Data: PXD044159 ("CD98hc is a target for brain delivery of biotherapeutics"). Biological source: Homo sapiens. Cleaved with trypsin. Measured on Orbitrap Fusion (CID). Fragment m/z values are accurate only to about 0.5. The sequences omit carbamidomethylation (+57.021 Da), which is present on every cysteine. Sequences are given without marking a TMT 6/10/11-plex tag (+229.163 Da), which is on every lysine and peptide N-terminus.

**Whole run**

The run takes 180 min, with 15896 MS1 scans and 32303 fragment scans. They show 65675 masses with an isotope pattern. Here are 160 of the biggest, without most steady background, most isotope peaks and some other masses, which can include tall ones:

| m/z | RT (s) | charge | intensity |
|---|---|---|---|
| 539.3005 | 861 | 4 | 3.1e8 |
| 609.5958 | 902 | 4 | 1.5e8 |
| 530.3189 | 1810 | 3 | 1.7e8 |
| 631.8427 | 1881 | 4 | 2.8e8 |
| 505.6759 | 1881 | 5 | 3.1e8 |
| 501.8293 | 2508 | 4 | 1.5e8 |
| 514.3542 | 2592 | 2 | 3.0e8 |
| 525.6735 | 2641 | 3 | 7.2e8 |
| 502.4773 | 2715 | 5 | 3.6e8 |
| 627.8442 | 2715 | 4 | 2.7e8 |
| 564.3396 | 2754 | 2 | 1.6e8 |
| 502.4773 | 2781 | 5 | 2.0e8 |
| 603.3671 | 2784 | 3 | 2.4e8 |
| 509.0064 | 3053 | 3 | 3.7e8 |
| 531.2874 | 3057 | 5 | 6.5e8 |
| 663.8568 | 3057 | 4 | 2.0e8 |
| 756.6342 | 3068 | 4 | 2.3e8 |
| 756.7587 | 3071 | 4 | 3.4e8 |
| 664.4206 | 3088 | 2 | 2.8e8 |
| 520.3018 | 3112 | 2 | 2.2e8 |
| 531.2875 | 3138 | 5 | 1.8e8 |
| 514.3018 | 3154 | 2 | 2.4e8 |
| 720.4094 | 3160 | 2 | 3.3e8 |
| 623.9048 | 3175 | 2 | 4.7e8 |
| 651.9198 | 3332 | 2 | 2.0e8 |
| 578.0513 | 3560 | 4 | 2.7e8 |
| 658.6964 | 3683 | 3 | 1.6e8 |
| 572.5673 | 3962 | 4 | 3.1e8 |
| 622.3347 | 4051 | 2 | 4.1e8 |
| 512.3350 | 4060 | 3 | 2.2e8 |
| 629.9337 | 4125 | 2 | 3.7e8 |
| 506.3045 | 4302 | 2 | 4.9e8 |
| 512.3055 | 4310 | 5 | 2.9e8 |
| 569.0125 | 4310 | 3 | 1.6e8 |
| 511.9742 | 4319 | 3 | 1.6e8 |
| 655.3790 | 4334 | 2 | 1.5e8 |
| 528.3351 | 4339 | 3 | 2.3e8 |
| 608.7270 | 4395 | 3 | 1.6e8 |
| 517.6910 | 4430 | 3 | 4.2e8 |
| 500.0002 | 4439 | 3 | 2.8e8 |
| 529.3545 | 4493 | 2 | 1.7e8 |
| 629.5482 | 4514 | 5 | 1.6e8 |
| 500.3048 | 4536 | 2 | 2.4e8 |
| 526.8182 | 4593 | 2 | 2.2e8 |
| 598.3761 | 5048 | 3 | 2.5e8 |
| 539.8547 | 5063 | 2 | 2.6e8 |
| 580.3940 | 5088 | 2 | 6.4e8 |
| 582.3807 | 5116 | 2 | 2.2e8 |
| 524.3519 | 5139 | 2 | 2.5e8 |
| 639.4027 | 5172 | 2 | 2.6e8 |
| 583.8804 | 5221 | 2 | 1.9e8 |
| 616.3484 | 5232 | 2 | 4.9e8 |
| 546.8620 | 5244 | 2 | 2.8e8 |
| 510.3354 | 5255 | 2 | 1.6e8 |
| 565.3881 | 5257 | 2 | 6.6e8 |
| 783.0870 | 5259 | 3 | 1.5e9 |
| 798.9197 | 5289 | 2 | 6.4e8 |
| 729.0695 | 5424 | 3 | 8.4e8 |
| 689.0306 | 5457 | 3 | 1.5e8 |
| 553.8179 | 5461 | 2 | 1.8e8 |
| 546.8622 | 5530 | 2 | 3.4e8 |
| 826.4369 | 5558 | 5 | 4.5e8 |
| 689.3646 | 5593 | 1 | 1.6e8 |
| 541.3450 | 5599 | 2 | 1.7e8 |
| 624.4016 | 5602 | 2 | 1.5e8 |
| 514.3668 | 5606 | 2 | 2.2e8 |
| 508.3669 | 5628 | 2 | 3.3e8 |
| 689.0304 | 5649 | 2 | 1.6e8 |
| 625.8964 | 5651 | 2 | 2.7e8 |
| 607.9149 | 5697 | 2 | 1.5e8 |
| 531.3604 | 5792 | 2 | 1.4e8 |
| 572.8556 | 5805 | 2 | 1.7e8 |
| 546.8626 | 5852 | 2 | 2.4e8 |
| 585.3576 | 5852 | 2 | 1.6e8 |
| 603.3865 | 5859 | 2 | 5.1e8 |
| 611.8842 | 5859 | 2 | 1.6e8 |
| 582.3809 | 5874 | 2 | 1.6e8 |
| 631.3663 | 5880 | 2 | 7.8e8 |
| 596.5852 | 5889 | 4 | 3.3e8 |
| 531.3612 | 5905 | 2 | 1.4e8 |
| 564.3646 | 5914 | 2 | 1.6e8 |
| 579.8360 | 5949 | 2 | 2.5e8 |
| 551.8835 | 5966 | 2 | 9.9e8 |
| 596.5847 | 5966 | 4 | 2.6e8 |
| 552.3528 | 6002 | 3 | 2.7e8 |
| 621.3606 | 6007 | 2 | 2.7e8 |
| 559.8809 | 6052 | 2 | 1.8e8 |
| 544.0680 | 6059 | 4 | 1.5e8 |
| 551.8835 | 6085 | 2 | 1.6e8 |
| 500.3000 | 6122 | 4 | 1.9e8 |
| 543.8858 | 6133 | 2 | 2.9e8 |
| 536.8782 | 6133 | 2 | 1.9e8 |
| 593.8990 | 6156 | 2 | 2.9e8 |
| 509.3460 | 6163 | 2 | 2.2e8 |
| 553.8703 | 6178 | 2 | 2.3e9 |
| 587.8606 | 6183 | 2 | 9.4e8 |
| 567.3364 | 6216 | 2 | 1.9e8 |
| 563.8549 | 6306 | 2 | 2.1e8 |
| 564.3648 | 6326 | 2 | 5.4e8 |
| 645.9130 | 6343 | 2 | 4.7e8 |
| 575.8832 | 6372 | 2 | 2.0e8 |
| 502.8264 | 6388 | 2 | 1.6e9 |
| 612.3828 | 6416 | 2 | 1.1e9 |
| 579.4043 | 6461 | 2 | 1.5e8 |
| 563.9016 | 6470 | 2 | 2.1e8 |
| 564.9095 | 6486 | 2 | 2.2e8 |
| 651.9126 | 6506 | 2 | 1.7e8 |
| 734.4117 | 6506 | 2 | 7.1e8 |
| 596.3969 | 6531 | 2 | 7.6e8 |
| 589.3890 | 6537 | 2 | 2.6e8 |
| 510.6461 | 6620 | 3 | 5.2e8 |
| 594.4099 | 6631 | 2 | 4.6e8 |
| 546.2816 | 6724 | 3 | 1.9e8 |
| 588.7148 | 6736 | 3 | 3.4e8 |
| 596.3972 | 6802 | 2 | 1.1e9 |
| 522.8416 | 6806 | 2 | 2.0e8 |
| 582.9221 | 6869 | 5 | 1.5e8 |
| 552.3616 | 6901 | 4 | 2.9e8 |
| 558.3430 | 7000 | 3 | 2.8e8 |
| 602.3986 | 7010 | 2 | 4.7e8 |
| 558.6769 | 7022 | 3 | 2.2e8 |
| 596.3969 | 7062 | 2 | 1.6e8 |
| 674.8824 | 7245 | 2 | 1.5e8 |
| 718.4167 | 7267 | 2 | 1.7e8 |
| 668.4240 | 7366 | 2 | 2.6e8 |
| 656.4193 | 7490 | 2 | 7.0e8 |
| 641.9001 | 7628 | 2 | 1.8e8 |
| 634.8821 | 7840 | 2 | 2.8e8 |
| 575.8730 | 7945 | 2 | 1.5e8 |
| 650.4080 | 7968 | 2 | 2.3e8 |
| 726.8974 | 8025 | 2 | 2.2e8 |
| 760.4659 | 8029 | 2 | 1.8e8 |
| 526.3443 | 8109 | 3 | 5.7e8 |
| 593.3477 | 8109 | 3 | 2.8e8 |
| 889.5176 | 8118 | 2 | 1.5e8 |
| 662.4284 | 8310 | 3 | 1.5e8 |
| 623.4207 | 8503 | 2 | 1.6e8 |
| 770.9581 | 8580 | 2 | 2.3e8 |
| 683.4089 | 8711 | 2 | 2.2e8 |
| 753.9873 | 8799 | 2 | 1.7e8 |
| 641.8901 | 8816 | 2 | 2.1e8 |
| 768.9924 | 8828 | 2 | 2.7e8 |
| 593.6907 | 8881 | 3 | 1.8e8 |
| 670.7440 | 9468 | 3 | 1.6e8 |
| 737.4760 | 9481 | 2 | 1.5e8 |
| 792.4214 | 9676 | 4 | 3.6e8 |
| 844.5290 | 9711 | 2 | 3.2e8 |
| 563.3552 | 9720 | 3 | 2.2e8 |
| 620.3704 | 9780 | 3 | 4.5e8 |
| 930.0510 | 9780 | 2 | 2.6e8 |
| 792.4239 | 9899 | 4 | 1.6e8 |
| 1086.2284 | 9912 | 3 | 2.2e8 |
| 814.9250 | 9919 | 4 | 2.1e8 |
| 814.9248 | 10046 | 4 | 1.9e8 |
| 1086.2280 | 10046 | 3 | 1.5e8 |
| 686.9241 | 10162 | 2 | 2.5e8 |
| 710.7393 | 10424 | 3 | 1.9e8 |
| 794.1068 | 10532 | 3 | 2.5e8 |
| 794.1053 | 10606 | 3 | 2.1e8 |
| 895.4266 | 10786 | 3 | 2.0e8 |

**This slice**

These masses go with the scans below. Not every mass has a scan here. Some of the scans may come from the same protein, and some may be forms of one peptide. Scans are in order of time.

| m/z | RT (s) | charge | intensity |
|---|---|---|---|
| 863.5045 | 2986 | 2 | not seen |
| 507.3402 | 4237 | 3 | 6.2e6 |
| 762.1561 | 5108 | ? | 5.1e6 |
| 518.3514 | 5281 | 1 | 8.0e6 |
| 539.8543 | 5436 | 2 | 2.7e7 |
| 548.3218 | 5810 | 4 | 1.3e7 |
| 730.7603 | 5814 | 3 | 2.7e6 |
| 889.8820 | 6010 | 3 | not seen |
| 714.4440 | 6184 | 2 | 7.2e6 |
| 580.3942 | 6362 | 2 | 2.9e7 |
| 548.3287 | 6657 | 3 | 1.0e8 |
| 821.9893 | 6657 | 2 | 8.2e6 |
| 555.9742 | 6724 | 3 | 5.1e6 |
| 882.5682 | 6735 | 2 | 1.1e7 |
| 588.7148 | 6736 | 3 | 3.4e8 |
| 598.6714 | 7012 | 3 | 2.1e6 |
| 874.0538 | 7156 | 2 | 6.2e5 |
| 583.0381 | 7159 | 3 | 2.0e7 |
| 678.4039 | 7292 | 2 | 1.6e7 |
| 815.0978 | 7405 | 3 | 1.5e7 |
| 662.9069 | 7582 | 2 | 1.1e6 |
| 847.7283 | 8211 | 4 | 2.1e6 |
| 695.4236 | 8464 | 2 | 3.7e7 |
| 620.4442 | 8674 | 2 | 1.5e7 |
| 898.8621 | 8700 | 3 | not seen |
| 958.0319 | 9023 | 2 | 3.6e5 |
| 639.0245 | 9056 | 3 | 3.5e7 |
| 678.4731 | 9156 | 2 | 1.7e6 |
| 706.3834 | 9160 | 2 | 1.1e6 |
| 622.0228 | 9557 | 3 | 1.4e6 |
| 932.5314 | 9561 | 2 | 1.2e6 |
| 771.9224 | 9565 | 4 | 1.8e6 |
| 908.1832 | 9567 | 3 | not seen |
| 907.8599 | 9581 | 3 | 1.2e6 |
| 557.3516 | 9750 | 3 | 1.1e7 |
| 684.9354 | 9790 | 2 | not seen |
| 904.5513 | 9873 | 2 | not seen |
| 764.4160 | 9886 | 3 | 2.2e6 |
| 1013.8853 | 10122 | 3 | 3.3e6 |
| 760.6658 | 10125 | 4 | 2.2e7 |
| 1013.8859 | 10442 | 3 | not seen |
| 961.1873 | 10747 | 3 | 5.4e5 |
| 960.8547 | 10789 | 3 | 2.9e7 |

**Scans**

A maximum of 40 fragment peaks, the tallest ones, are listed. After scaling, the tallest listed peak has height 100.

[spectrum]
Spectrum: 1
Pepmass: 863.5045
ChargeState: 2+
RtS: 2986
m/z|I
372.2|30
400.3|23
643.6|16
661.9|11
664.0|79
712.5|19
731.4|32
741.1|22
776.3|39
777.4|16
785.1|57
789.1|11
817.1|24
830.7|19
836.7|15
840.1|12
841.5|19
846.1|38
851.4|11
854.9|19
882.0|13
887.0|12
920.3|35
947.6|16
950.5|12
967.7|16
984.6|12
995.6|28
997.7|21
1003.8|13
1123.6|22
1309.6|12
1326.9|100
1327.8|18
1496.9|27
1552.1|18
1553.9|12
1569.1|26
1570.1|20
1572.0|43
Assigned peaks: no assignments
Match: no peptide assigned

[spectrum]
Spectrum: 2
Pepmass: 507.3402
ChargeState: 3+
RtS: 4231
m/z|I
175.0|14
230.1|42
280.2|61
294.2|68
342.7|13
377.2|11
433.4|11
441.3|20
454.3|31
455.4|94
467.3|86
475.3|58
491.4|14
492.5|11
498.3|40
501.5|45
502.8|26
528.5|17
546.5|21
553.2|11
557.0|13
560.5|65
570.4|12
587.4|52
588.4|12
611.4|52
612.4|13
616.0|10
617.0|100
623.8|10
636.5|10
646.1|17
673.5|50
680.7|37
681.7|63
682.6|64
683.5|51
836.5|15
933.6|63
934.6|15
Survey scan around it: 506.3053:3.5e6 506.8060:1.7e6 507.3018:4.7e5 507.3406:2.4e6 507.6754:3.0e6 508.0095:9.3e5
Assigned peaks: 175.0 -> y1, 611.4 -> y5, 836.5 -> y7, 933.6 -> y8, 467.3 -> y8++, 587.4 -> b1, 294.2 -> b1++, 342.7 -> b2++, 455.4 -> b4++, 560.5 -> b6++, 617.0 -> b7++, 673.5 -> b8++, 501.5 -> parent-H2O+++, 588.4 -> b1 iso1, 612.4 -> y5 iso1, 934.6 -> y8 iso1
Match: KPPQPIILR
Posterior probability: 0.99
Also possible: n/a

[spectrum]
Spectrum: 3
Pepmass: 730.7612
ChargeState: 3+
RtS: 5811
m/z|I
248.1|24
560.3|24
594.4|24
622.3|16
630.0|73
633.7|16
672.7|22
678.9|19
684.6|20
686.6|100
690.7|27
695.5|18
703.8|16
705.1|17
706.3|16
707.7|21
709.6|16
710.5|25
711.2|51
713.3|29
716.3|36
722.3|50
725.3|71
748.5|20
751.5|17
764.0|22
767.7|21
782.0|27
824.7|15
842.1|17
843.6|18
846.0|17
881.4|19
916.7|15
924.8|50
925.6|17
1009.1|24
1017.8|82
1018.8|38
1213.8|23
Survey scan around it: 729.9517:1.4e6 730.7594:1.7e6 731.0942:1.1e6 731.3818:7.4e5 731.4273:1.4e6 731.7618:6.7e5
Assigned peaks: 710.5 -> y13++, 767.7 -> y14++, 824.7 -> y15++, 881.4 -> y16++, 633.7 -> b10++, 690.7 -> b11++, 924.8 -> y17++ or y8
Match: LSLNNGSITHLVIRPNGR
Posterior probability: 0.90
Also possible: n/a

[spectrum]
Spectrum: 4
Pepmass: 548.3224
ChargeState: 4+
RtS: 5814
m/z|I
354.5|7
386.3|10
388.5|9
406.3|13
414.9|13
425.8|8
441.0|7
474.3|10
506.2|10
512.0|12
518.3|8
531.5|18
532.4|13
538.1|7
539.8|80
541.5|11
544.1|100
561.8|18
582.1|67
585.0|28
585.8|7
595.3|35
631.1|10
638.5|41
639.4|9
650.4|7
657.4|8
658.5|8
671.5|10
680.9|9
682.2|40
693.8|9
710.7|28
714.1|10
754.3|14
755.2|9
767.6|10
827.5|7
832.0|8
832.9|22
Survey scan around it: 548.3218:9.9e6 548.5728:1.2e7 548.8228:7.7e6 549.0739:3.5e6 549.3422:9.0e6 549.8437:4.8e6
Assigned peaks: 531.5 -> y9++, 582.1 -> y10++, 388.5 -> y10+++, 638.5 -> y11++, 682.2 -> y12++, 710.7 -> y13++, 767.6 -> y14++, 657.4 -> b4, 544.1 -> parent-H2O++++
Match: LSLNNGSITHLVIRPNGR
Posterior probability: 0.90
Also possible: n/a

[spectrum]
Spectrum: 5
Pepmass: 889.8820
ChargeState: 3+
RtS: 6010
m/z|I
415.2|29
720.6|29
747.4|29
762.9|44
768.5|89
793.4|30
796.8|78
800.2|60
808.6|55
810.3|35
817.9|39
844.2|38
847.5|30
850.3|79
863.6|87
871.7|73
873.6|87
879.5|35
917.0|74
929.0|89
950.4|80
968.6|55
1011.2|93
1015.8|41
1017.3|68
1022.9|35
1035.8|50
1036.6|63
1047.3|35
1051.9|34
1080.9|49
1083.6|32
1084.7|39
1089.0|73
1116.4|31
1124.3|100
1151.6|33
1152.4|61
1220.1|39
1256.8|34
Assigned peaks: no assignments
Match: unknown

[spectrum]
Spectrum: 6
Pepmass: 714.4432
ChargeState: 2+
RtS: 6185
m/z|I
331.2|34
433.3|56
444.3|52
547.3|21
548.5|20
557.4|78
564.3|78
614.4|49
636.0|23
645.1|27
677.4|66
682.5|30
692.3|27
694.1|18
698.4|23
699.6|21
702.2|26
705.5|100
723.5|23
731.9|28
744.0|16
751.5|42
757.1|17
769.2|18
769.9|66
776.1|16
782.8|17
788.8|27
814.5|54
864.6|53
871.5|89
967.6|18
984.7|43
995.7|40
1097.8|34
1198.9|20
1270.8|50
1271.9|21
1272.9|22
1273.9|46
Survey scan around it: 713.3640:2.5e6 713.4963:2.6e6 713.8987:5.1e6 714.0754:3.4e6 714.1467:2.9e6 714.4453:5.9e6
Assigned peaks: 433.3 -> y2, 564.3 -> y3, 677.4 -> y4, 814.5 -> y5, 871.5 -> y6, 984.7 -> y7, 1097.8 -> y8, 331.2 -> b1, 444.3 -> b2, 557.4 -> b3, 614.4 -> b4, 751.5 -> b5, 864.6 -> b6, 995.7 -> b7, 547.3 -> y3-NH3, 723.5 -> a5, 967.6 -> y7-NH3 or a7, 705.5 -> parent-H2O++
Match: TLLGHLMGK
Posterior probability: 0.99
Also possible: n/a

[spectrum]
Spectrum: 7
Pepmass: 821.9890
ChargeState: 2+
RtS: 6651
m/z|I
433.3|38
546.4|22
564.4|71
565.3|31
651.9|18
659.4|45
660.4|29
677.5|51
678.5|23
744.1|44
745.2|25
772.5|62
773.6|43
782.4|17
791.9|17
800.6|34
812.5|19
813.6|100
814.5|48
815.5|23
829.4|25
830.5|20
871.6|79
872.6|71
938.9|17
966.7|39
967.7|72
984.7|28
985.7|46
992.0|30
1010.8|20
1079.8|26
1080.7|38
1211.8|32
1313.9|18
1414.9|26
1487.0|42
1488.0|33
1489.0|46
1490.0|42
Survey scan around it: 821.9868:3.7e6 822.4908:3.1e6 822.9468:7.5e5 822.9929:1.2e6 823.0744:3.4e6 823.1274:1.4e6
Compared with scan 6, the neutral mass is about 215.09 Da heavier. The peaks in common include scan 6's y2, y3, y4, y5, y6 and y7. Moved by the same mass: scan 6's b1 to 546.4 (b3 here), b2 to 659.4 (b4 here), b3 to 772.5 (b5 here), b4 to 829.4 (b6 here), b6 to 1079.8 (b8 here).
Assigned peaks: 433.3 -> y2, 564.4 -> y3, 677.5 -> y4, 814.5 -> y5, 871.6 -> y6, 984.7 -> y7, 546.4 -> b3, 659.4 -> b4, 772.5 -> b5, 829.4 -> b6, 1079.8 -> b8, 812.5 -> b6-NH3, 565.3 -> y3 iso1, 678.5 -> y4 iso1, 815.5 -> y5 iso1
Match: TNTLLGHLMGK
Posterior probability: 0.99
Also possible: n/a

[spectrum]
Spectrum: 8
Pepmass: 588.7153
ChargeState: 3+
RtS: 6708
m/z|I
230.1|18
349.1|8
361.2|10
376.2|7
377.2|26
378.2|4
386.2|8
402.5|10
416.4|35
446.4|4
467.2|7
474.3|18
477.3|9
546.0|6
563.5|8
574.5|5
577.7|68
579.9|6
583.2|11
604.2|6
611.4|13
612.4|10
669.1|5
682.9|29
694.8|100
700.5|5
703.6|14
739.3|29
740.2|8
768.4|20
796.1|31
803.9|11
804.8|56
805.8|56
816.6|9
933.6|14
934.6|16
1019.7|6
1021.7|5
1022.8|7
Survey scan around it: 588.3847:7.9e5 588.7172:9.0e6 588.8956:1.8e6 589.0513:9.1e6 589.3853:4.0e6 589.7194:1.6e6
Relative to scan 2, the neutral mass is about 244.13 Da heavier. The peaks in common include scan 2's y5, y8 and y8++. Shifted by that mass, divided by the ion's charge: that scan's b1++ to 416.4 (b3++ here), b4++ to 577.7 (b6++ here), b6++ to 682.9 (b8++ here).
Assigned peaks: 611.4 -> y5, 933.6 -> y8, 467.2 -> y8++, 694.8 -> y10++, 377.2 -> b1, 474.3 -> b2, 416.4 -> b3++, 577.7 -> b6++, 682.9 -> b8++, 349.1 -> a1, 446.4 -> a2, 739.3 -> b9++ or y6, 378.2 -> b1 iso1
Match: FPKPPQPIILR
Posterior probability: 0.99
Also possible: n/a

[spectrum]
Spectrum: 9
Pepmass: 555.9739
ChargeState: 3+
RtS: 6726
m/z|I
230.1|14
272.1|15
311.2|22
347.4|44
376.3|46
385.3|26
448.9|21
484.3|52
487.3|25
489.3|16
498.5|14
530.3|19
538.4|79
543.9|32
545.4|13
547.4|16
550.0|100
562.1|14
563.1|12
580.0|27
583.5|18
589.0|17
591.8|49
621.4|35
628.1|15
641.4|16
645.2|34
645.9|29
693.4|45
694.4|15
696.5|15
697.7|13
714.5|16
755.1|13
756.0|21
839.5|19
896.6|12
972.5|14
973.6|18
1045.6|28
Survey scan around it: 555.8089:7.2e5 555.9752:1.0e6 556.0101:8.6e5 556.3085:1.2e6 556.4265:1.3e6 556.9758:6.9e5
Assigned peaks: 272.1 -> y2, 385.3 -> y3, 484.3 -> y4, 621.4 -> y5, 311.2 -> y5++, 839.5 -> y7, 347.4 -> y9+++, 530.3 -> b2, 714.5 -> b4, 1045.6 -> b7, 591.8 -> b8++, 641.4 -> b9++, 696.5 -> b4-H2O, 448.9 -> b6-H2O++, 550.0 -> parent-H2O+++
Match: NWPSLSMHVLPR
Posterior probability: 0.99
Also possible: n/a

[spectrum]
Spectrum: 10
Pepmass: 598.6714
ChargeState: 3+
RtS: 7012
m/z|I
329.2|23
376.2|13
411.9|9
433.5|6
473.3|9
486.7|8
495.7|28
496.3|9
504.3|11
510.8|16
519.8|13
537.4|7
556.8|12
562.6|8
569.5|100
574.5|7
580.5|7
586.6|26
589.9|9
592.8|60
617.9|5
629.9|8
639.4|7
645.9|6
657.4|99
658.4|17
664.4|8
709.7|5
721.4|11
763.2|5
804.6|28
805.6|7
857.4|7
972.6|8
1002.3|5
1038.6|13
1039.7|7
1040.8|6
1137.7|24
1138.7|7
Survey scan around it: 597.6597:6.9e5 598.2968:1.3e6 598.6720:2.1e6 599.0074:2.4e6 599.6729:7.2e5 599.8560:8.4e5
Assigned peaks: 376.2 -> y1, 504.3 -> y2, 664.4 -> y3, 721.4 -> y4, 411.9 -> y5++, 495.7 -> y7++, 1137.7 -> y8, 569.5 -> y8++, 657.4 -> b4, 329.2 -> b4++, 804.6 -> b5, 972.6 -> b7, 537.4 -> b8++, 645.9 -> b10++, 639.4 -> b4-H2O, 556.8 -> b9-H2O++, 592.8 -> parent-H2O+++, 658.4 -> b4 iso1, 805.6 -> b5 iso1, 1138.7 -> y8 iso1
Match: LNISFPATGCQK
Posterior probability: 0.99
Also possible: n/a

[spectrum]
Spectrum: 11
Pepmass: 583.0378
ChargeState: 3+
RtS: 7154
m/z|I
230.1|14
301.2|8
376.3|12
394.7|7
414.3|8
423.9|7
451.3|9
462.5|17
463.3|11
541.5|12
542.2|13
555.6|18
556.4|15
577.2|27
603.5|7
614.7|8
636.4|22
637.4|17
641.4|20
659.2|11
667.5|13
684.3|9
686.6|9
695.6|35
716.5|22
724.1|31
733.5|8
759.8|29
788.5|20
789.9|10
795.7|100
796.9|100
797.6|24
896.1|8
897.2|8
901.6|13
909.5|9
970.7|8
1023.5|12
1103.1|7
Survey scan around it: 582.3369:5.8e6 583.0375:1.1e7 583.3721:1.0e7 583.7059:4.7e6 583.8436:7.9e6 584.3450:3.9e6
Assigned peaks: 376.3 -> y1, 733.5 -> y5, 423.9 -> y6++, 603.5 -> y9++, 667.5 -> y10++, 724.1 -> y11++, 301.2 -> b1, 414.3 -> b2, 542.2 -> b3, 641.4 -> b4, 788.5 -> b5, 394.7 -> b5++, 901.6 -> b6, 451.3 -> b6++, 686.6 -> b11++, 716.5 -> y5-NH3, 577.2 -> parent-H2O+++
Match: AIQVFLLGGSRK
Posterior probability: 0.99
Also possible: n/a

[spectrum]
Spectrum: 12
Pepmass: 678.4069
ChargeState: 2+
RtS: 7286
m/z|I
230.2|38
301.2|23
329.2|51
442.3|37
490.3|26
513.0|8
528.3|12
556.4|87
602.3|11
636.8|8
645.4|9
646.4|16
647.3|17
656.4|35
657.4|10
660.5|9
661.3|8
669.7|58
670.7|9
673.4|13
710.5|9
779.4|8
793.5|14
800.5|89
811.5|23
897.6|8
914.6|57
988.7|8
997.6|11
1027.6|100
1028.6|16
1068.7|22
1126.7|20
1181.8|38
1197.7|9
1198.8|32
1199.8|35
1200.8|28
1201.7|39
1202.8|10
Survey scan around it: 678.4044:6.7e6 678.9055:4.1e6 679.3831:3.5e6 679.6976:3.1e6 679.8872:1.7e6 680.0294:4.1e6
Assigned peaks: 646.4 -> y5, 800.5 -> y7, 914.6 -> y8, 1027.6 -> y9, 329.2 -> b1, 442.3 -> b2, 556.4 -> b3, 710.5 -> b5, 811.5 -> b6, 997.6 -> b7, 1068.7 -> b8, 1181.8 -> b9, 897.6 -> y8-NH3, 793.5 -> b6-H2O, 301.2 -> a1, 528.3 -> a3 or y4-NH3, 669.7 -> parent-H2O++, 1028.6 -> y9 iso1
Match: VLNPGTWALR
Posterior probability: 0.99
Also possible: n/a

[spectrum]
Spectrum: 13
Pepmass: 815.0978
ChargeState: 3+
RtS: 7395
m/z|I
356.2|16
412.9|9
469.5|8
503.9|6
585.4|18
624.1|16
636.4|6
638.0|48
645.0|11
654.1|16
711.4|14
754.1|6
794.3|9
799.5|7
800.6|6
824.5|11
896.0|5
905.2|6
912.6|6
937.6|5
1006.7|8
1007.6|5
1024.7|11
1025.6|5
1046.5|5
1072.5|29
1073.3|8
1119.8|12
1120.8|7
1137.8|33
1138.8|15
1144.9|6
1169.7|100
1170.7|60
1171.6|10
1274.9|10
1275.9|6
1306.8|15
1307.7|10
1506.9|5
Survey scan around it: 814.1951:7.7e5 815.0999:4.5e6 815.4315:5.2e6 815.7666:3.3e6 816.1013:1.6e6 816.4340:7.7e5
Assigned peaks: 636.4 -> y5, 799.5 -> y6, 912.6 -> y7, 1169.7 -> y9, 585.4 -> y9++, 1306.8 -> y10, 654.1 -> y10++, 1506.9 -> y12, 754.1 -> y12++, 711.4 -> b5, 356.2 -> b5++, 824.5 -> b6, 412.9 -> b6++, 937.6 -> b7, 469.5 -> b7++, 1024.7 -> b8, 1137.8 -> b9, 1274.9 -> b10, 638.0 -> b10++, 645.0 -> y10-H2O++, 1006.7 -> b8-H2O, 1119.8 -> b9-H2O, 1072.5 -> y8 or y18++, 1025.6 -> b8 iso1, 1138.8 -> b9 iso1, 1170.7 -> y9 iso1, 1275.9 -> b10 iso1, 1307.7 -> y10 iso1
Match: APQQGLLSLHPCLYSTLCR
Posterior probability: 0.99
Also possible: n/a

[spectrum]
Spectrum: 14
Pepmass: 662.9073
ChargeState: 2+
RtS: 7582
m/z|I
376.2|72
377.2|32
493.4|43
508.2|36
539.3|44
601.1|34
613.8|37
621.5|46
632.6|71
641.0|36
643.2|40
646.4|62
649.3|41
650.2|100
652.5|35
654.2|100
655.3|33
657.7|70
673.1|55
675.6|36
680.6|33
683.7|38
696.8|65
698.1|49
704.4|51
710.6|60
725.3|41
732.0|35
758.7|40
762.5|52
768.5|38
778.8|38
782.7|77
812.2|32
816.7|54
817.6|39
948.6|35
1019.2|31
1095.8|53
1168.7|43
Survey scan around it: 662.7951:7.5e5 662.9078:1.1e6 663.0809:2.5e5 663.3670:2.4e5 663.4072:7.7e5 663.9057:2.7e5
Assigned peaks: 376.2 -> y1, 704.4 -> y4, 817.6 -> y5, 948.6 -> y6, 508.2 -> b2, 621.5 -> b3, 654.2 -> parent-H2O++
Match: FMLTNLK
Posterior probability: 0.95
Also possible: n/a

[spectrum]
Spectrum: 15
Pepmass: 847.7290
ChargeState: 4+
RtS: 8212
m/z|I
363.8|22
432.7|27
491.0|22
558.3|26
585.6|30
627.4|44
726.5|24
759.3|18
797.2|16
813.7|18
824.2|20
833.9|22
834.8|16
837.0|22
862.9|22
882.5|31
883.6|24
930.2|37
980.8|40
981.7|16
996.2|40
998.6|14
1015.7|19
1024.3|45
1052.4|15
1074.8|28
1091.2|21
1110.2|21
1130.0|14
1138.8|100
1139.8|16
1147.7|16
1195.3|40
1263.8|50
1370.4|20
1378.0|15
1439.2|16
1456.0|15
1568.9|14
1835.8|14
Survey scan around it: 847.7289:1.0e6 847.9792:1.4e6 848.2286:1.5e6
Assigned peaks: 432.7 -> y7++, 837.0 -> y15++, 930.2 -> y17++, 980.8 -> y18++, 1024.3 -> y19++, 1074.8 -> y20++, 1110.2 -> y21++, 1138.8 -> y22++, 1195.3 -> y23++, 797.2 -> y23+++, 627.4 -> b5, 726.5 -> b6, 363.8 -> b6++, 813.7 -> b7, 585.6 -> b11++, 1568.9 -> b16-H2O, 1130.0 -> y22-H2O++ or y22-NH3++
Match: VAGAVVSSVLGATSTGEGPGEVTIRPLRPPQR
Posterior probability: 0.90
Also possible: n/a

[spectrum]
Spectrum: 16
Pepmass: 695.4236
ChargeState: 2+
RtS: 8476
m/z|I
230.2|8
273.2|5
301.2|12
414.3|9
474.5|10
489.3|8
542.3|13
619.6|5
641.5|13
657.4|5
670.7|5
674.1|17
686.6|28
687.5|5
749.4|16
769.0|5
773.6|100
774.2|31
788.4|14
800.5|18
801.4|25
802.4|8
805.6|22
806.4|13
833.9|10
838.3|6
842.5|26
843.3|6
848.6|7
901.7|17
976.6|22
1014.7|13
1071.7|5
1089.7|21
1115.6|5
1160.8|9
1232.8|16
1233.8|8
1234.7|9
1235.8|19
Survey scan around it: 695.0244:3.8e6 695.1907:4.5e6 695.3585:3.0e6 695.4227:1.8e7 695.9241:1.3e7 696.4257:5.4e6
Relative to scan 11, this peptide measures about 357.26 Da lighter. Recurring here: that scan's b1, b2, b3, b4, b5 and b6.
Assigned peaks: 489.3 -> y5, 749.4 -> y7, 848.6 -> y8, 976.6 -> y9, 1089.7 -> y10, 301.2 -> b1, 414.3 -> b2, 542.3 -> b3, 641.5 -> b4, 788.4 -> b5, 901.7 -> b6, 1014.7 -> b7, 1071.7 -> b8, 273.2 -> a1, 686.6 -> parent-H2O++
Match: AIQVFLLGGSR
Posterior probability: 0.99
Also possible: n/a

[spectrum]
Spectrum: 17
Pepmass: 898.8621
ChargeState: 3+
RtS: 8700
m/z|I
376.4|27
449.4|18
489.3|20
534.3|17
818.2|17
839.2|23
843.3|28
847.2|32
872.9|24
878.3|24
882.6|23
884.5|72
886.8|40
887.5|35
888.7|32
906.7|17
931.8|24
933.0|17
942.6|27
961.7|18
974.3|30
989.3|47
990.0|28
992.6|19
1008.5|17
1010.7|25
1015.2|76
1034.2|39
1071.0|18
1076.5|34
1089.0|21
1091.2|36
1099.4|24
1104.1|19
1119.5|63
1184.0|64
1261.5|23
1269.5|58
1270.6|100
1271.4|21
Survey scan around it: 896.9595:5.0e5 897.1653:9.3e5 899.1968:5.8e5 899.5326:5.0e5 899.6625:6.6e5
Assigned peaks: 376.4 -> y1, 489.3 -> y2, 449.4 -> y6++, 1034.2 -> y20++, 1119.5 -> y22++, 1184.0 -> y23++, 884.5 -> b8, 1104.1 -> b22++
Match: VEGLGAGAGGAGRPFGLTPPTILK
Posterior probability: 0.90
Also possible: n/a

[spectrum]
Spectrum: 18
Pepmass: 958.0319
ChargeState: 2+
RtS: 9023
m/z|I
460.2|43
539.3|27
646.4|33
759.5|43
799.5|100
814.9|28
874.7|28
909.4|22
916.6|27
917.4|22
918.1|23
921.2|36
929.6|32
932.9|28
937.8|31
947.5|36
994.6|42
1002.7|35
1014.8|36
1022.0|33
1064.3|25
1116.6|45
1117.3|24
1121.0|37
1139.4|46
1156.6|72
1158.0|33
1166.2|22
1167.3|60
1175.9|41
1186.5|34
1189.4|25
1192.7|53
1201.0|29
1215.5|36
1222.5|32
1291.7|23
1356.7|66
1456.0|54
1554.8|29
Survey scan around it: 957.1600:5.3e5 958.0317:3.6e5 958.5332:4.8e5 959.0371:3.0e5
Assigned peaks: 539.3 -> y2, 799.5 -> y4, 1156.6 -> y7, 1356.7 -> y9, 1456.0 -> y10, 1554.8 -> y11, 460.2 -> b2, 646.4 -> b4, 759.5 -> b5, 1002.7 -> b7, 1116.6 -> b8
Match: MVVSIGWNPYYK
Posterior probability: 0.99
Also possible: n/a

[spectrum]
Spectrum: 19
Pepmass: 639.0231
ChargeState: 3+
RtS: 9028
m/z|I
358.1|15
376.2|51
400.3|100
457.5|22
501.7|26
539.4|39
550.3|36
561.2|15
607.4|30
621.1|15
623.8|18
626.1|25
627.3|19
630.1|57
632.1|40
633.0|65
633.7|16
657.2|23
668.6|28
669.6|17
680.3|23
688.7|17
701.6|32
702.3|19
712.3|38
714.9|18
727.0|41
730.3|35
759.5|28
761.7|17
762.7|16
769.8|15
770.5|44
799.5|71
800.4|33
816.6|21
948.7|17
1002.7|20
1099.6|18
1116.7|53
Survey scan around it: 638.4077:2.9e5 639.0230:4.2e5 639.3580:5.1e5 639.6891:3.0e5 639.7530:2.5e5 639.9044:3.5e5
The same neutral mass as scan 18, in a different charge state and at about the same time. Shared peaks include scan 18's b5, b7, b8, y2 and y4.
Assigned peaks: 376.2 -> y1, 539.4 -> y2, 702.3 -> y3, 799.5 -> y4, 457.5 -> y5++, 1099.6 -> y6, 550.3 -> y6++, 759.5 -> b5, 816.6 -> b6, 1002.7 -> b7, 501.7 -> b7++, 1116.7 -> b8, 607.4 -> b9++, 770.5 -> b11++, 633.0 -> parent-H2O+++, 800.4 -> y4 iso1
Match: MVVSIGWNPYYK
Posterior probability: 0.99
Also possible: n/a

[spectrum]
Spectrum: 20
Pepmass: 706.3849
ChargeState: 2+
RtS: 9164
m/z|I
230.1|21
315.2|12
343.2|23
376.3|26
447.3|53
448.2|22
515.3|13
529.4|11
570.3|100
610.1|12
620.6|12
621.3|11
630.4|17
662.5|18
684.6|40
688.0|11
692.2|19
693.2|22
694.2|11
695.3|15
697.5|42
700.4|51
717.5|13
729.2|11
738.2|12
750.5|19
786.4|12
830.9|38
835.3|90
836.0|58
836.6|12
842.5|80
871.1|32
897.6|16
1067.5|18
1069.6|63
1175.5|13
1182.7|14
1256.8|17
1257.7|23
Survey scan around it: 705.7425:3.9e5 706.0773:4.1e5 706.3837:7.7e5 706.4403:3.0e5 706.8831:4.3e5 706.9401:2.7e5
Assigned peaks: 570.3 -> y4, 1069.6 -> y8, 343.2 -> b1, 529.4 -> b2, 630.4 -> b3, 842.5 -> b5, 315.2 -> a1, 697.5 -> parent-H2O++
Match: IWTPDTFFR
Posterior probability: 0.85
Also possible: n/a

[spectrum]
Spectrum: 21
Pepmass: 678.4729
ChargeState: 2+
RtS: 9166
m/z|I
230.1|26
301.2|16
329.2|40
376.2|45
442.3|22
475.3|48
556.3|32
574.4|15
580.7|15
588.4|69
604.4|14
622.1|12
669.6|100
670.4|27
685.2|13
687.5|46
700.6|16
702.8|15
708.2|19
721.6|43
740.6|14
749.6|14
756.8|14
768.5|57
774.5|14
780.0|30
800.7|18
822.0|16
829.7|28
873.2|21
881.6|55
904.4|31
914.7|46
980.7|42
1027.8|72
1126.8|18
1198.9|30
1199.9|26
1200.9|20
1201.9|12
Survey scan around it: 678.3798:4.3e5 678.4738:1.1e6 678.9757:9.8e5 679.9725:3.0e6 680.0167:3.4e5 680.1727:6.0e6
Assigned peaks: 376.2 -> y1, 475.3 -> y2, 588.4 -> y3, 687.5 -> y4, 800.7 -> y5, 914.7 -> y6, 1027.8 -> y7, 329.2 -> b1, 442.3 -> b2, 556.3 -> b3, 768.5 -> b5, 881.6 -> b6, 980.7 -> b7, 301.2 -> a1, 669.6 -> parent-H2O++
Match: VLNLVIVK
Posterior probability: 0.99
Also possible: n/a

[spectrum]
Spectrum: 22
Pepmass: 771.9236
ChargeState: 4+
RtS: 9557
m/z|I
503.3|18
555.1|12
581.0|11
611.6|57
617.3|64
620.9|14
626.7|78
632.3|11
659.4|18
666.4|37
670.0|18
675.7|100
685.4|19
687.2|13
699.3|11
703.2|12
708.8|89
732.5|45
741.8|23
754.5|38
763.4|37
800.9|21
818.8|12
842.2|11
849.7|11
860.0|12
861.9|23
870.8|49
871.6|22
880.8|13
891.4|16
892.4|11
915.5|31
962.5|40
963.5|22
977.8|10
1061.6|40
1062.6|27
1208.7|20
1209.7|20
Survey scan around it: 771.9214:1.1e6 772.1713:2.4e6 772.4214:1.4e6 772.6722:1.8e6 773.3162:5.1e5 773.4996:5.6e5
Assigned peaks: 503.3 -> y5, 632.3 -> y6, 763.4 -> y7, 891.4 -> y8, 962.5 -> y9, 1061.6 -> y10, 1208.7 -> y11, 555.1 -> b9++, 611.6 -> b10++, 741.8 -> b12++, 842.2 -> b14++, 870.8 -> b15++, 626.7 -> b16+++, 675.7 -> b17+++, 708.8 -> b18+++, 732.5 -> b19+++, 818.8 -> b21+++, 880.8 -> b23+++, 892.4 -> y8 iso1, 963.5 -> y9 iso1, 1062.6 -> y10 iso1
Match: LRPGSPSLALFLSNGHFVAQMEGLGTR
Posterior probability: 0.99
Also possible: n/a

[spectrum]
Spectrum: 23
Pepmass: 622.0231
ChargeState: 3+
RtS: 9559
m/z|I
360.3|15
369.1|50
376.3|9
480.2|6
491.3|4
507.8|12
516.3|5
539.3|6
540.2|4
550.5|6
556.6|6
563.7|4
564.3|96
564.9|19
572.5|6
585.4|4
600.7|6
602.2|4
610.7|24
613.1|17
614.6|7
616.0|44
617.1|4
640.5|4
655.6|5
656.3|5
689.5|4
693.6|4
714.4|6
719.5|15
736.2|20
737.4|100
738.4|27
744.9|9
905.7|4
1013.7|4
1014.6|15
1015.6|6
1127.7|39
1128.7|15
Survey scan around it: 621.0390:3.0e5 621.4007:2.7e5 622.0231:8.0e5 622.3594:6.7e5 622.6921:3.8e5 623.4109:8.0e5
Assigned peaks: 376.3 -> y1, 539.3 -> y2, 640.5 -> y3, 737.4 -> y4, 369.1 -> y4++, 714.4 -> b4, 1014.6 -> b6, 507.8 -> b6++, 1127.7 -> b7, 564.3 -> b7++, 613.1 -> b8++, 744.9 -> b10++, 719.5 -> y4-H2O, 516.3 -> a2, 616.0 -> parent-H2O+++, 738.4 -> y4 iso1, 1015.6 -> b6 iso1, 1128.7 -> b7 iso1
Match: WQGLWNIPTYK
Posterior probability: 0.99
Also possible: n/a

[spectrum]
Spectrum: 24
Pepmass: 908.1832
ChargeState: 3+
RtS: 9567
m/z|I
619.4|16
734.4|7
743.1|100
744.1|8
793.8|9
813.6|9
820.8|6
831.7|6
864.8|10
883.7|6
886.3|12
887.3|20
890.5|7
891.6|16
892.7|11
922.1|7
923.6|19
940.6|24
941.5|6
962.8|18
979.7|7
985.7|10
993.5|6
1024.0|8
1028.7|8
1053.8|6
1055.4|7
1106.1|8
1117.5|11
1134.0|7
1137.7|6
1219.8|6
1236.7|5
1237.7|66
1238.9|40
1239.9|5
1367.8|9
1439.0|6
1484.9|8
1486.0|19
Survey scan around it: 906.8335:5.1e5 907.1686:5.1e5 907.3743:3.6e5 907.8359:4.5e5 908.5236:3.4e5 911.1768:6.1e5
Assigned peaks: 993.5 -> y8, 1484.9 -> y13, 743.1 -> y13++, 793.8 -> y14++, 891.6 -> y16++, 985.7 -> y18++, 1106.1 -> y20++, 940.6 -> b7, 1237.7 -> b10, 619.4 -> b10++, 923.6 -> b7-NH3, 1219.8 -> b10-H2O, 941.5 -> b7 iso1, 1238.9 -> b10 iso1
Match: APILQSTPVTPPPLSPAFGGTSK at M+1
Posterior probability: 0.40
Also possible: n/a

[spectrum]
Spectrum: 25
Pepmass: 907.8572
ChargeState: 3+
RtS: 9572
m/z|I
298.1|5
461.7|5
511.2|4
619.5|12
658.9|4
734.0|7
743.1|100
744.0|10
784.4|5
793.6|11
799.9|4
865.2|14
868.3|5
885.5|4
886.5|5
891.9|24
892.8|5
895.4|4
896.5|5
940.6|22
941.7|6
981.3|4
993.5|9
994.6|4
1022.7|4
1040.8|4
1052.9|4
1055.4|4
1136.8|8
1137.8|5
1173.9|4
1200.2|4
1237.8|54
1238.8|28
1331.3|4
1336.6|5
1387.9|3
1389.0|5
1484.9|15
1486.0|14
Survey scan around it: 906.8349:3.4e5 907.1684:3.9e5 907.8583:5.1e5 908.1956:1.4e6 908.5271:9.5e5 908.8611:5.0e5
Assigned peaks: 896.5 -> y7, 993.5 -> y8, 1387.9 -> y12, 1484.9 -> y13, 743.1 -> y13++, 793.6 -> y14++, 891.9 -> y16++, 940.6 -> b7, 1136.8 -> b9, 1237.8 -> b10, 619.5 -> b10++, 865.2 -> b15++, 1022.7 -> b18++, 1173.9 -> b22++, 734.0 -> y13-H2O++, 1040.8 -> y19-H2O++, 658.9 -> b11-H2O++, 941.7 -> b7 iso1, 994.6 -> y8 iso1, 1137.8 -> b9 iso1, 1238.8 -> b10 iso1, 1486.0 -> y13 iso1
Match: APILQSTPVTPPPLSPAFGGTSK
Posterior probability: 0.90
Also possible: n/a

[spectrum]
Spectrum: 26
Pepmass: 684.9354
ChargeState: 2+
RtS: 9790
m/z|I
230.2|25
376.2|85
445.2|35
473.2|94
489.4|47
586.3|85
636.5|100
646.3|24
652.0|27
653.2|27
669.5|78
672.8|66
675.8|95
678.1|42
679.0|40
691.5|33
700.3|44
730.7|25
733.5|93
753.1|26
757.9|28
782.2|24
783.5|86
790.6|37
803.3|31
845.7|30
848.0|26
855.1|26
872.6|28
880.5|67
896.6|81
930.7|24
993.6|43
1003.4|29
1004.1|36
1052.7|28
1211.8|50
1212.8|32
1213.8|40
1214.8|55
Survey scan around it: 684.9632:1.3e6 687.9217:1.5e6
Assigned peaks: 376.2 -> y1, 489.4 -> y2, 636.5 -> y3, 783.5 -> y4, 896.6 -> y5, 1052.7 -> y7, 473.2 -> b3, 586.3 -> b4, 733.5 -> b5, 880.5 -> b6, 993.6 -> b7, 445.2 -> a3, 675.8 -> parent-H2O++
Match: SGVLFFLK
Posterior probability: 0.99
Also possible: n/a

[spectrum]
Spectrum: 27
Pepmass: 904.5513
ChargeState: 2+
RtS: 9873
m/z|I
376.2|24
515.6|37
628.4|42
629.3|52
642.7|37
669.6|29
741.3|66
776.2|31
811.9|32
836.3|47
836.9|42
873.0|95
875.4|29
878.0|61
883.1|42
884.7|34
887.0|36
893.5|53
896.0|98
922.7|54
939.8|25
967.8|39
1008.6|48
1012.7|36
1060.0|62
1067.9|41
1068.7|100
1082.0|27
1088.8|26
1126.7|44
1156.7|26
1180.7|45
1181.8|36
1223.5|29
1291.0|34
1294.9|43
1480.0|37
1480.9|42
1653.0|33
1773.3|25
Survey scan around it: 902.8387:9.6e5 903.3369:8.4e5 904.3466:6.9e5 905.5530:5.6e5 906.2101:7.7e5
Assigned peaks: 376.2 -> y1, 1067.9 -> y8, 1180.7 -> y9, 1480.0 -> y11, 515.6 -> b2, 628.4 -> b3, 741.3 -> b4, 1012.7 -> b7-H2O, 896.0 -> parent-H2O++, 1181.8 -> y9 iso1, 1480.9 -> y11 iso1
Match: VWILTSTLTTSK
Posterior probability: 0.90
Also possible: n/a

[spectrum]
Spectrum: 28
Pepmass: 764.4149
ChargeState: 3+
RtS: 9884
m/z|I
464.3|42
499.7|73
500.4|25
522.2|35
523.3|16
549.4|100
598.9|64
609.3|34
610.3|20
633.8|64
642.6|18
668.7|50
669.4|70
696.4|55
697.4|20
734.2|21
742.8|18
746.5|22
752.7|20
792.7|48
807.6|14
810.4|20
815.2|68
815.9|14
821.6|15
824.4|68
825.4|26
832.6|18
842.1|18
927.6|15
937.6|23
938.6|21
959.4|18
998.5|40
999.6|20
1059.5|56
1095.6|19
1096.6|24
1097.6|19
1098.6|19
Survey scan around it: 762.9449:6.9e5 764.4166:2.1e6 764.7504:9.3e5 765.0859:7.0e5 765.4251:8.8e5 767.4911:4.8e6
Assigned peaks: 522.2 -> y4, 609.3 -> y5, 696.4 -> y6, 824.4 -> y7, 937.6 -> y8, 1095.6 -> y10, 927.6 -> b6, 998.5 -> b7, 598.9 -> b9++, 642.6 -> b10++, 842.1 -> b14++, 1059.5 -> b18++, 746.5 -> b5-H2O, 523.3 -> y4 iso1, 697.4 -> y6 iso1, 825.4 -> y7 iso1, 999.6 -> b7 iso1
Match: NFSSVYAVVSALQSSPIHR
Posterior probability: 0.99
Also possible: n/a

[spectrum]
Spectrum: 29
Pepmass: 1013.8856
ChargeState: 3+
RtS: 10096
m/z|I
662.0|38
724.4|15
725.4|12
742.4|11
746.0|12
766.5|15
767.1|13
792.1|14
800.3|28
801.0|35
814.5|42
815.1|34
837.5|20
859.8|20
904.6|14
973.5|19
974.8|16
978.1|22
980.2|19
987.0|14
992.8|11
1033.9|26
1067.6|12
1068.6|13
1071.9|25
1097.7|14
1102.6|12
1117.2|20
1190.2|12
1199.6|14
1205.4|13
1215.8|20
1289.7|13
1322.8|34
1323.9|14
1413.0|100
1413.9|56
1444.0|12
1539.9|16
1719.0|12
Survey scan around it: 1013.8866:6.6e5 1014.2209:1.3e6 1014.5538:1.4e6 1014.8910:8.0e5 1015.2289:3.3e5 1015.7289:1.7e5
Assigned peaks: 742.4 -> y7, 1067.6 -> y10, 1413.0 -> y13, 1033.9 -> y19++, 724.4 -> b4, 837.5 -> b5, 974.8 -> b6, 1322.8 -> b9, 662.0 -> b9++, 746.0 -> b11++, 814.5 -> b12++, 987.0 -> b15++, 1199.6 -> b19++, 904.6 -> b14-H2O++, 978.1 -> b15-H2O++, 1190.2 -> b19-H2O++, 859.8 -> y16++ or y23+++, 1323.9 -> b9 iso1, 1413.9 -> y13 iso1
Match: YAFLLHGYQPAHPTFPVEVLINAGR
Posterior probability: 0.90
Also possible: n/a

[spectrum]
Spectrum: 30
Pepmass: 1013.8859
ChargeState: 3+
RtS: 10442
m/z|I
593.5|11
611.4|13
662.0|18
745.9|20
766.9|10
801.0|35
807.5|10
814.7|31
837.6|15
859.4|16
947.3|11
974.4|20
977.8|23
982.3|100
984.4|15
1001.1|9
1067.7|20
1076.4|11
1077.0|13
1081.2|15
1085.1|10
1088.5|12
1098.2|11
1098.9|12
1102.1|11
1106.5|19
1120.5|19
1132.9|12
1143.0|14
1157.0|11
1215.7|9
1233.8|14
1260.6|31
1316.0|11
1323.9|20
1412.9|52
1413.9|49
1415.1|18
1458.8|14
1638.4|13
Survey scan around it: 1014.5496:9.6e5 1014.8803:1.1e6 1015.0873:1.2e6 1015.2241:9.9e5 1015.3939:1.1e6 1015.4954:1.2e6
Same precursor as scan 29, but 6 min later. The peaks in common include that scan's b5, b9++, b11++, b12++, y10 and y13.
Assigned peaks: 1067.7 -> y10, 1412.9 -> y13, 1102.1 -> y20++, 611.4 -> b3, 837.6 -> b5, 662.0 -> b9++, 745.9 -> b11++, 814.7 -> b12++, 1085.1 -> b17++, 593.5 -> b3-H2O, 1413.9 -> y13 iso1
Match: YAFLLHGYQPAHPTFPVEVLINAGR
Posterior probability: 0.90
Also possible: n/a

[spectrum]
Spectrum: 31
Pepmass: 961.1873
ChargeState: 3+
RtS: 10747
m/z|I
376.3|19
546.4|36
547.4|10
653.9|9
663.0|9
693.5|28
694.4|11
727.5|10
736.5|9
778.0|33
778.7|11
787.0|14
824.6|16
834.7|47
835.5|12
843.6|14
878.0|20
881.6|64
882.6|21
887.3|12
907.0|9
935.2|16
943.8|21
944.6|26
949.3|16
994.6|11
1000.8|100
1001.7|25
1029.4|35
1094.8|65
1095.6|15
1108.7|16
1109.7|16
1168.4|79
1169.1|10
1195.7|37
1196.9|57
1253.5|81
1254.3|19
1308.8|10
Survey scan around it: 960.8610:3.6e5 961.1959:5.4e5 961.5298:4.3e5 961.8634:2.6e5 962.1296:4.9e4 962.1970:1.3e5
Assigned peaks: 376.3 -> y1, 546.4 -> y3, 693.5 -> y4, 824.6 -> y5, 881.6 -> y6, 994.6 -> y7, 1108.7 -> y8, 1195.7 -> y9, 1308.8 -> y10, 1109.7 -> b7, 663.0 -> b10++, 736.5 -> b11++, 787.0 -> b12++, 843.6 -> b13++, 887.3 -> b14++, 1000.8 -> b16++, 1029.4 -> b17++, 1094.8 -> b18++, 1168.4 -> b19++, 1196.9 -> b20++, 1253.5 -> b21++, 727.5 -> b11-H2O++, 778.0 -> b12-H2O++, 935.2 -> b15-H2O++, 834.7 -> b5 or b13-H2O++, 547.4 -> y3 iso1, 694.4 -> y4 iso1, 882.6 -> y6 iso1
Match: LQPHEFQGGTFTISNLGMFGIK at M+1
Posterior probability: 0.70
Also possible: LQ[Deamidated]PHEFQGGTFTISNLGMFGIK (0.10); LQPHEFQ[Deamidated]GGTFTISNLGMFGIK (0.05)

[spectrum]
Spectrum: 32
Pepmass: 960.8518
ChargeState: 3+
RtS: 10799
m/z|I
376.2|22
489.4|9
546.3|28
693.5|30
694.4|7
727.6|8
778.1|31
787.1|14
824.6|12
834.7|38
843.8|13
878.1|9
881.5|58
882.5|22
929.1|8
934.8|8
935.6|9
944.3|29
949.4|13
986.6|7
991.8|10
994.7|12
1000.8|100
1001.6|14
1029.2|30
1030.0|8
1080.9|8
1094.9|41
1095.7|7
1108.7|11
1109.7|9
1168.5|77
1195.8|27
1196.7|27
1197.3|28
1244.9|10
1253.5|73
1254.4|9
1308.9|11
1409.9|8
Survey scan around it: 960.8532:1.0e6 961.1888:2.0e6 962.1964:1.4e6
Assigned peaks: 376.2 -> y1, 489.4 -> y2, 546.3 -> y3, 693.5 -> y4, 824.6 -> y5, 881.5 -> y6, 994.7 -> y7, 1108.7 -> y8, 1195.8 -> y9, 1308.9 -> y10, 1409.9 -> y11, 787.1 -> b12++, 843.8 -> b13++, 944.3 -> b15++, 1000.8 -> b16++, 1029.2 -> b17++, 1094.9 -> b18++, 1168.5 -> b19++, 1253.5 -> b21++, 727.6 -> b11-H2O++, 778.1 -> b12-H2O++, 991.8 -> b16-H2O++, 834.7 -> b5 or b13-H2O++, 694.4 -> y4 iso1, 882.5 -> y6 iso1
Match: LQPHEFQGGTFTISNLGMFGIK
Posterior probability: 0.99
Also possible: n/a

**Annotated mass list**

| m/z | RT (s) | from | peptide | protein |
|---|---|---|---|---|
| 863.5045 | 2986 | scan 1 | unlabelled | - |
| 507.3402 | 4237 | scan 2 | KPPQPIILR | LAMA5 |
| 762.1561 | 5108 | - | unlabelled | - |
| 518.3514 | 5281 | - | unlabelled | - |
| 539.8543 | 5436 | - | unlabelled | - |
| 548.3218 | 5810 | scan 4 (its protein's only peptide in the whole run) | LSLNNGSITHLVIRPNGR | PGAM5 (rests on one peptide) |
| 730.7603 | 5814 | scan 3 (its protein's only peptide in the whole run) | LSLNNGSITHLVIRPNGR | PGAM5 (rests on one peptide) |
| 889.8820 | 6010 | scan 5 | unlabelled | - |
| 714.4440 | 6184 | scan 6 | TLLGHLMGK | LAMA5 |
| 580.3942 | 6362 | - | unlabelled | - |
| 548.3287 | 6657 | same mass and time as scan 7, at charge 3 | TNTLLGHLMGK | LAMA5 |
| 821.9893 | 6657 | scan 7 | TNTLLGHLMGK | LAMA5 |
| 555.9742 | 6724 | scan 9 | NWPSLSMHVLPR | LAMA5 |
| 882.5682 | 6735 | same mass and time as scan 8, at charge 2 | FPKPPQPIILR | LAMA5 |
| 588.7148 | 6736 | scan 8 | FPKPPQPIILR | LAMA5 |
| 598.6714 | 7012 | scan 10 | LNISFPATGCQK | RPS6 |
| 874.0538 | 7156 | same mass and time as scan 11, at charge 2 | AIQVFLLGGSRK | LAMA5 |
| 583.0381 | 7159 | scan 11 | AIQVFLLGGSRK | LAMA5 |
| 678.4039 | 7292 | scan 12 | VLNPGTWALR | LAMA5 |
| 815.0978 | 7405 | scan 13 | APQQGLLSLHPCLYSTLCR | LAMA5 |
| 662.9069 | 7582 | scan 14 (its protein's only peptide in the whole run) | FMLTNLK | BECN1 (rests on one peptide) |
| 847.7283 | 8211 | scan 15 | VAGAVVSSVLGATSTGEGPGEVTIRPLRPPQR | RGL2 |
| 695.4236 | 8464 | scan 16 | AIQVFLLGGSR | LAMA5 |
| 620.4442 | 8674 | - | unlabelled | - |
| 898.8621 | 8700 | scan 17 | VEGLGAGAGGAGRPFGLTPPTILK | SHANK3 |
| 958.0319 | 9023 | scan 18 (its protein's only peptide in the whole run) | MVVSIGWNPYYK | RFK (rests on one peptide) |
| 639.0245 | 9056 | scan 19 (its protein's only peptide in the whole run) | MVVSIGWNPYYK | RFK (rests on one peptide) |
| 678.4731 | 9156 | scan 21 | VLNLVIVK | RPS6 |
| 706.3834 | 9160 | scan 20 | IWTPDTFFR | GABRA6 |
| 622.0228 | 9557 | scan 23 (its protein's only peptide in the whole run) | WQGLWNIPTYK | PTDSS2 (rests on one peptide) |
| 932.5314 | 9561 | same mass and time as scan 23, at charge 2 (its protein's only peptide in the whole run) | WQGLWNIPTYK | PTDSS2 (rests on one peptide) |
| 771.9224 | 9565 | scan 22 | LRPGSPSLALFLSNGHFVAQMEGLGTR | LAMA5 |
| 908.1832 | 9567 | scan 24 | APILQSTPVTPPPLSPAFGGTSK at M+1 (only a guess) | GABRA6, if the peptide is right |
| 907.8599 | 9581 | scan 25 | APILQSTPVTPPPLSPAFGGTSK | GABRA6 |
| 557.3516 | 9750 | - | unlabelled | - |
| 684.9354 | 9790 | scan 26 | SGVLFFLK | LAMA5 |
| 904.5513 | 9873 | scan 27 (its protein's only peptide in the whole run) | VWILTSTLTTSK | MAPK8IP3 (rests on one peptide) |
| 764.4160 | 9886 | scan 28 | NFSSVYAVVSALQSSPIHR | RGL2 |
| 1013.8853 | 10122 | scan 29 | YAFLLHGYQPAHPTFPVEVLINAGR | LAMA5 |
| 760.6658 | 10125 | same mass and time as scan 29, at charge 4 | YAFLLHGYQPAHPTFPVEVLINAGR | LAMA5 |
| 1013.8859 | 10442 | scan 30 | YAFLLHGYQPAHPTFPVEVLINAGR | LAMA5 |
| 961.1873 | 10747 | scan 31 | LQPHEFQGGTFTISNLGMFGIK at M+1 (modification uncertain) | DLAT |
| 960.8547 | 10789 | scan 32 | LQPHEFQGGTFTISNLGMFGIK | DLAT |

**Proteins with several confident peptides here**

- Scans 2, 6, 7, 8, 9, 11, 12, 13, 16, 22, 26, 29 and 30: 12 peptides of Laminin subunit alpha-5 (LAMA5, O15230). These scans cover residues 266-276, 990-999, 1134-1152, 1225-1235, 1299-1323, 2976-2983, 3026-3037, 3362-3373 and 3385-3411 of its 3695 residues.
- Scans 10 and 21: 2 peptides of Small ribosomal subunit protein eS6 (RPS6, P62753). These scans cover residues 3-14 and 108-115 of its 249 residues.
- Scans 15 and 28: 2 peptides of Ral guanine nucleotide dissociation stimulator-like 2 (RGL2, O15211). These scans cover residues 297-328 and 347-365 of its 777 residues.
- Scans 20 and 25: 2 peptides of Gamma-aminobutyric acid receptor subunit alpha-6 (GABRA6, Q16445). These scans cover residues 111-119 and 394-416 of its 453 residues. Scan 24 may belong here too.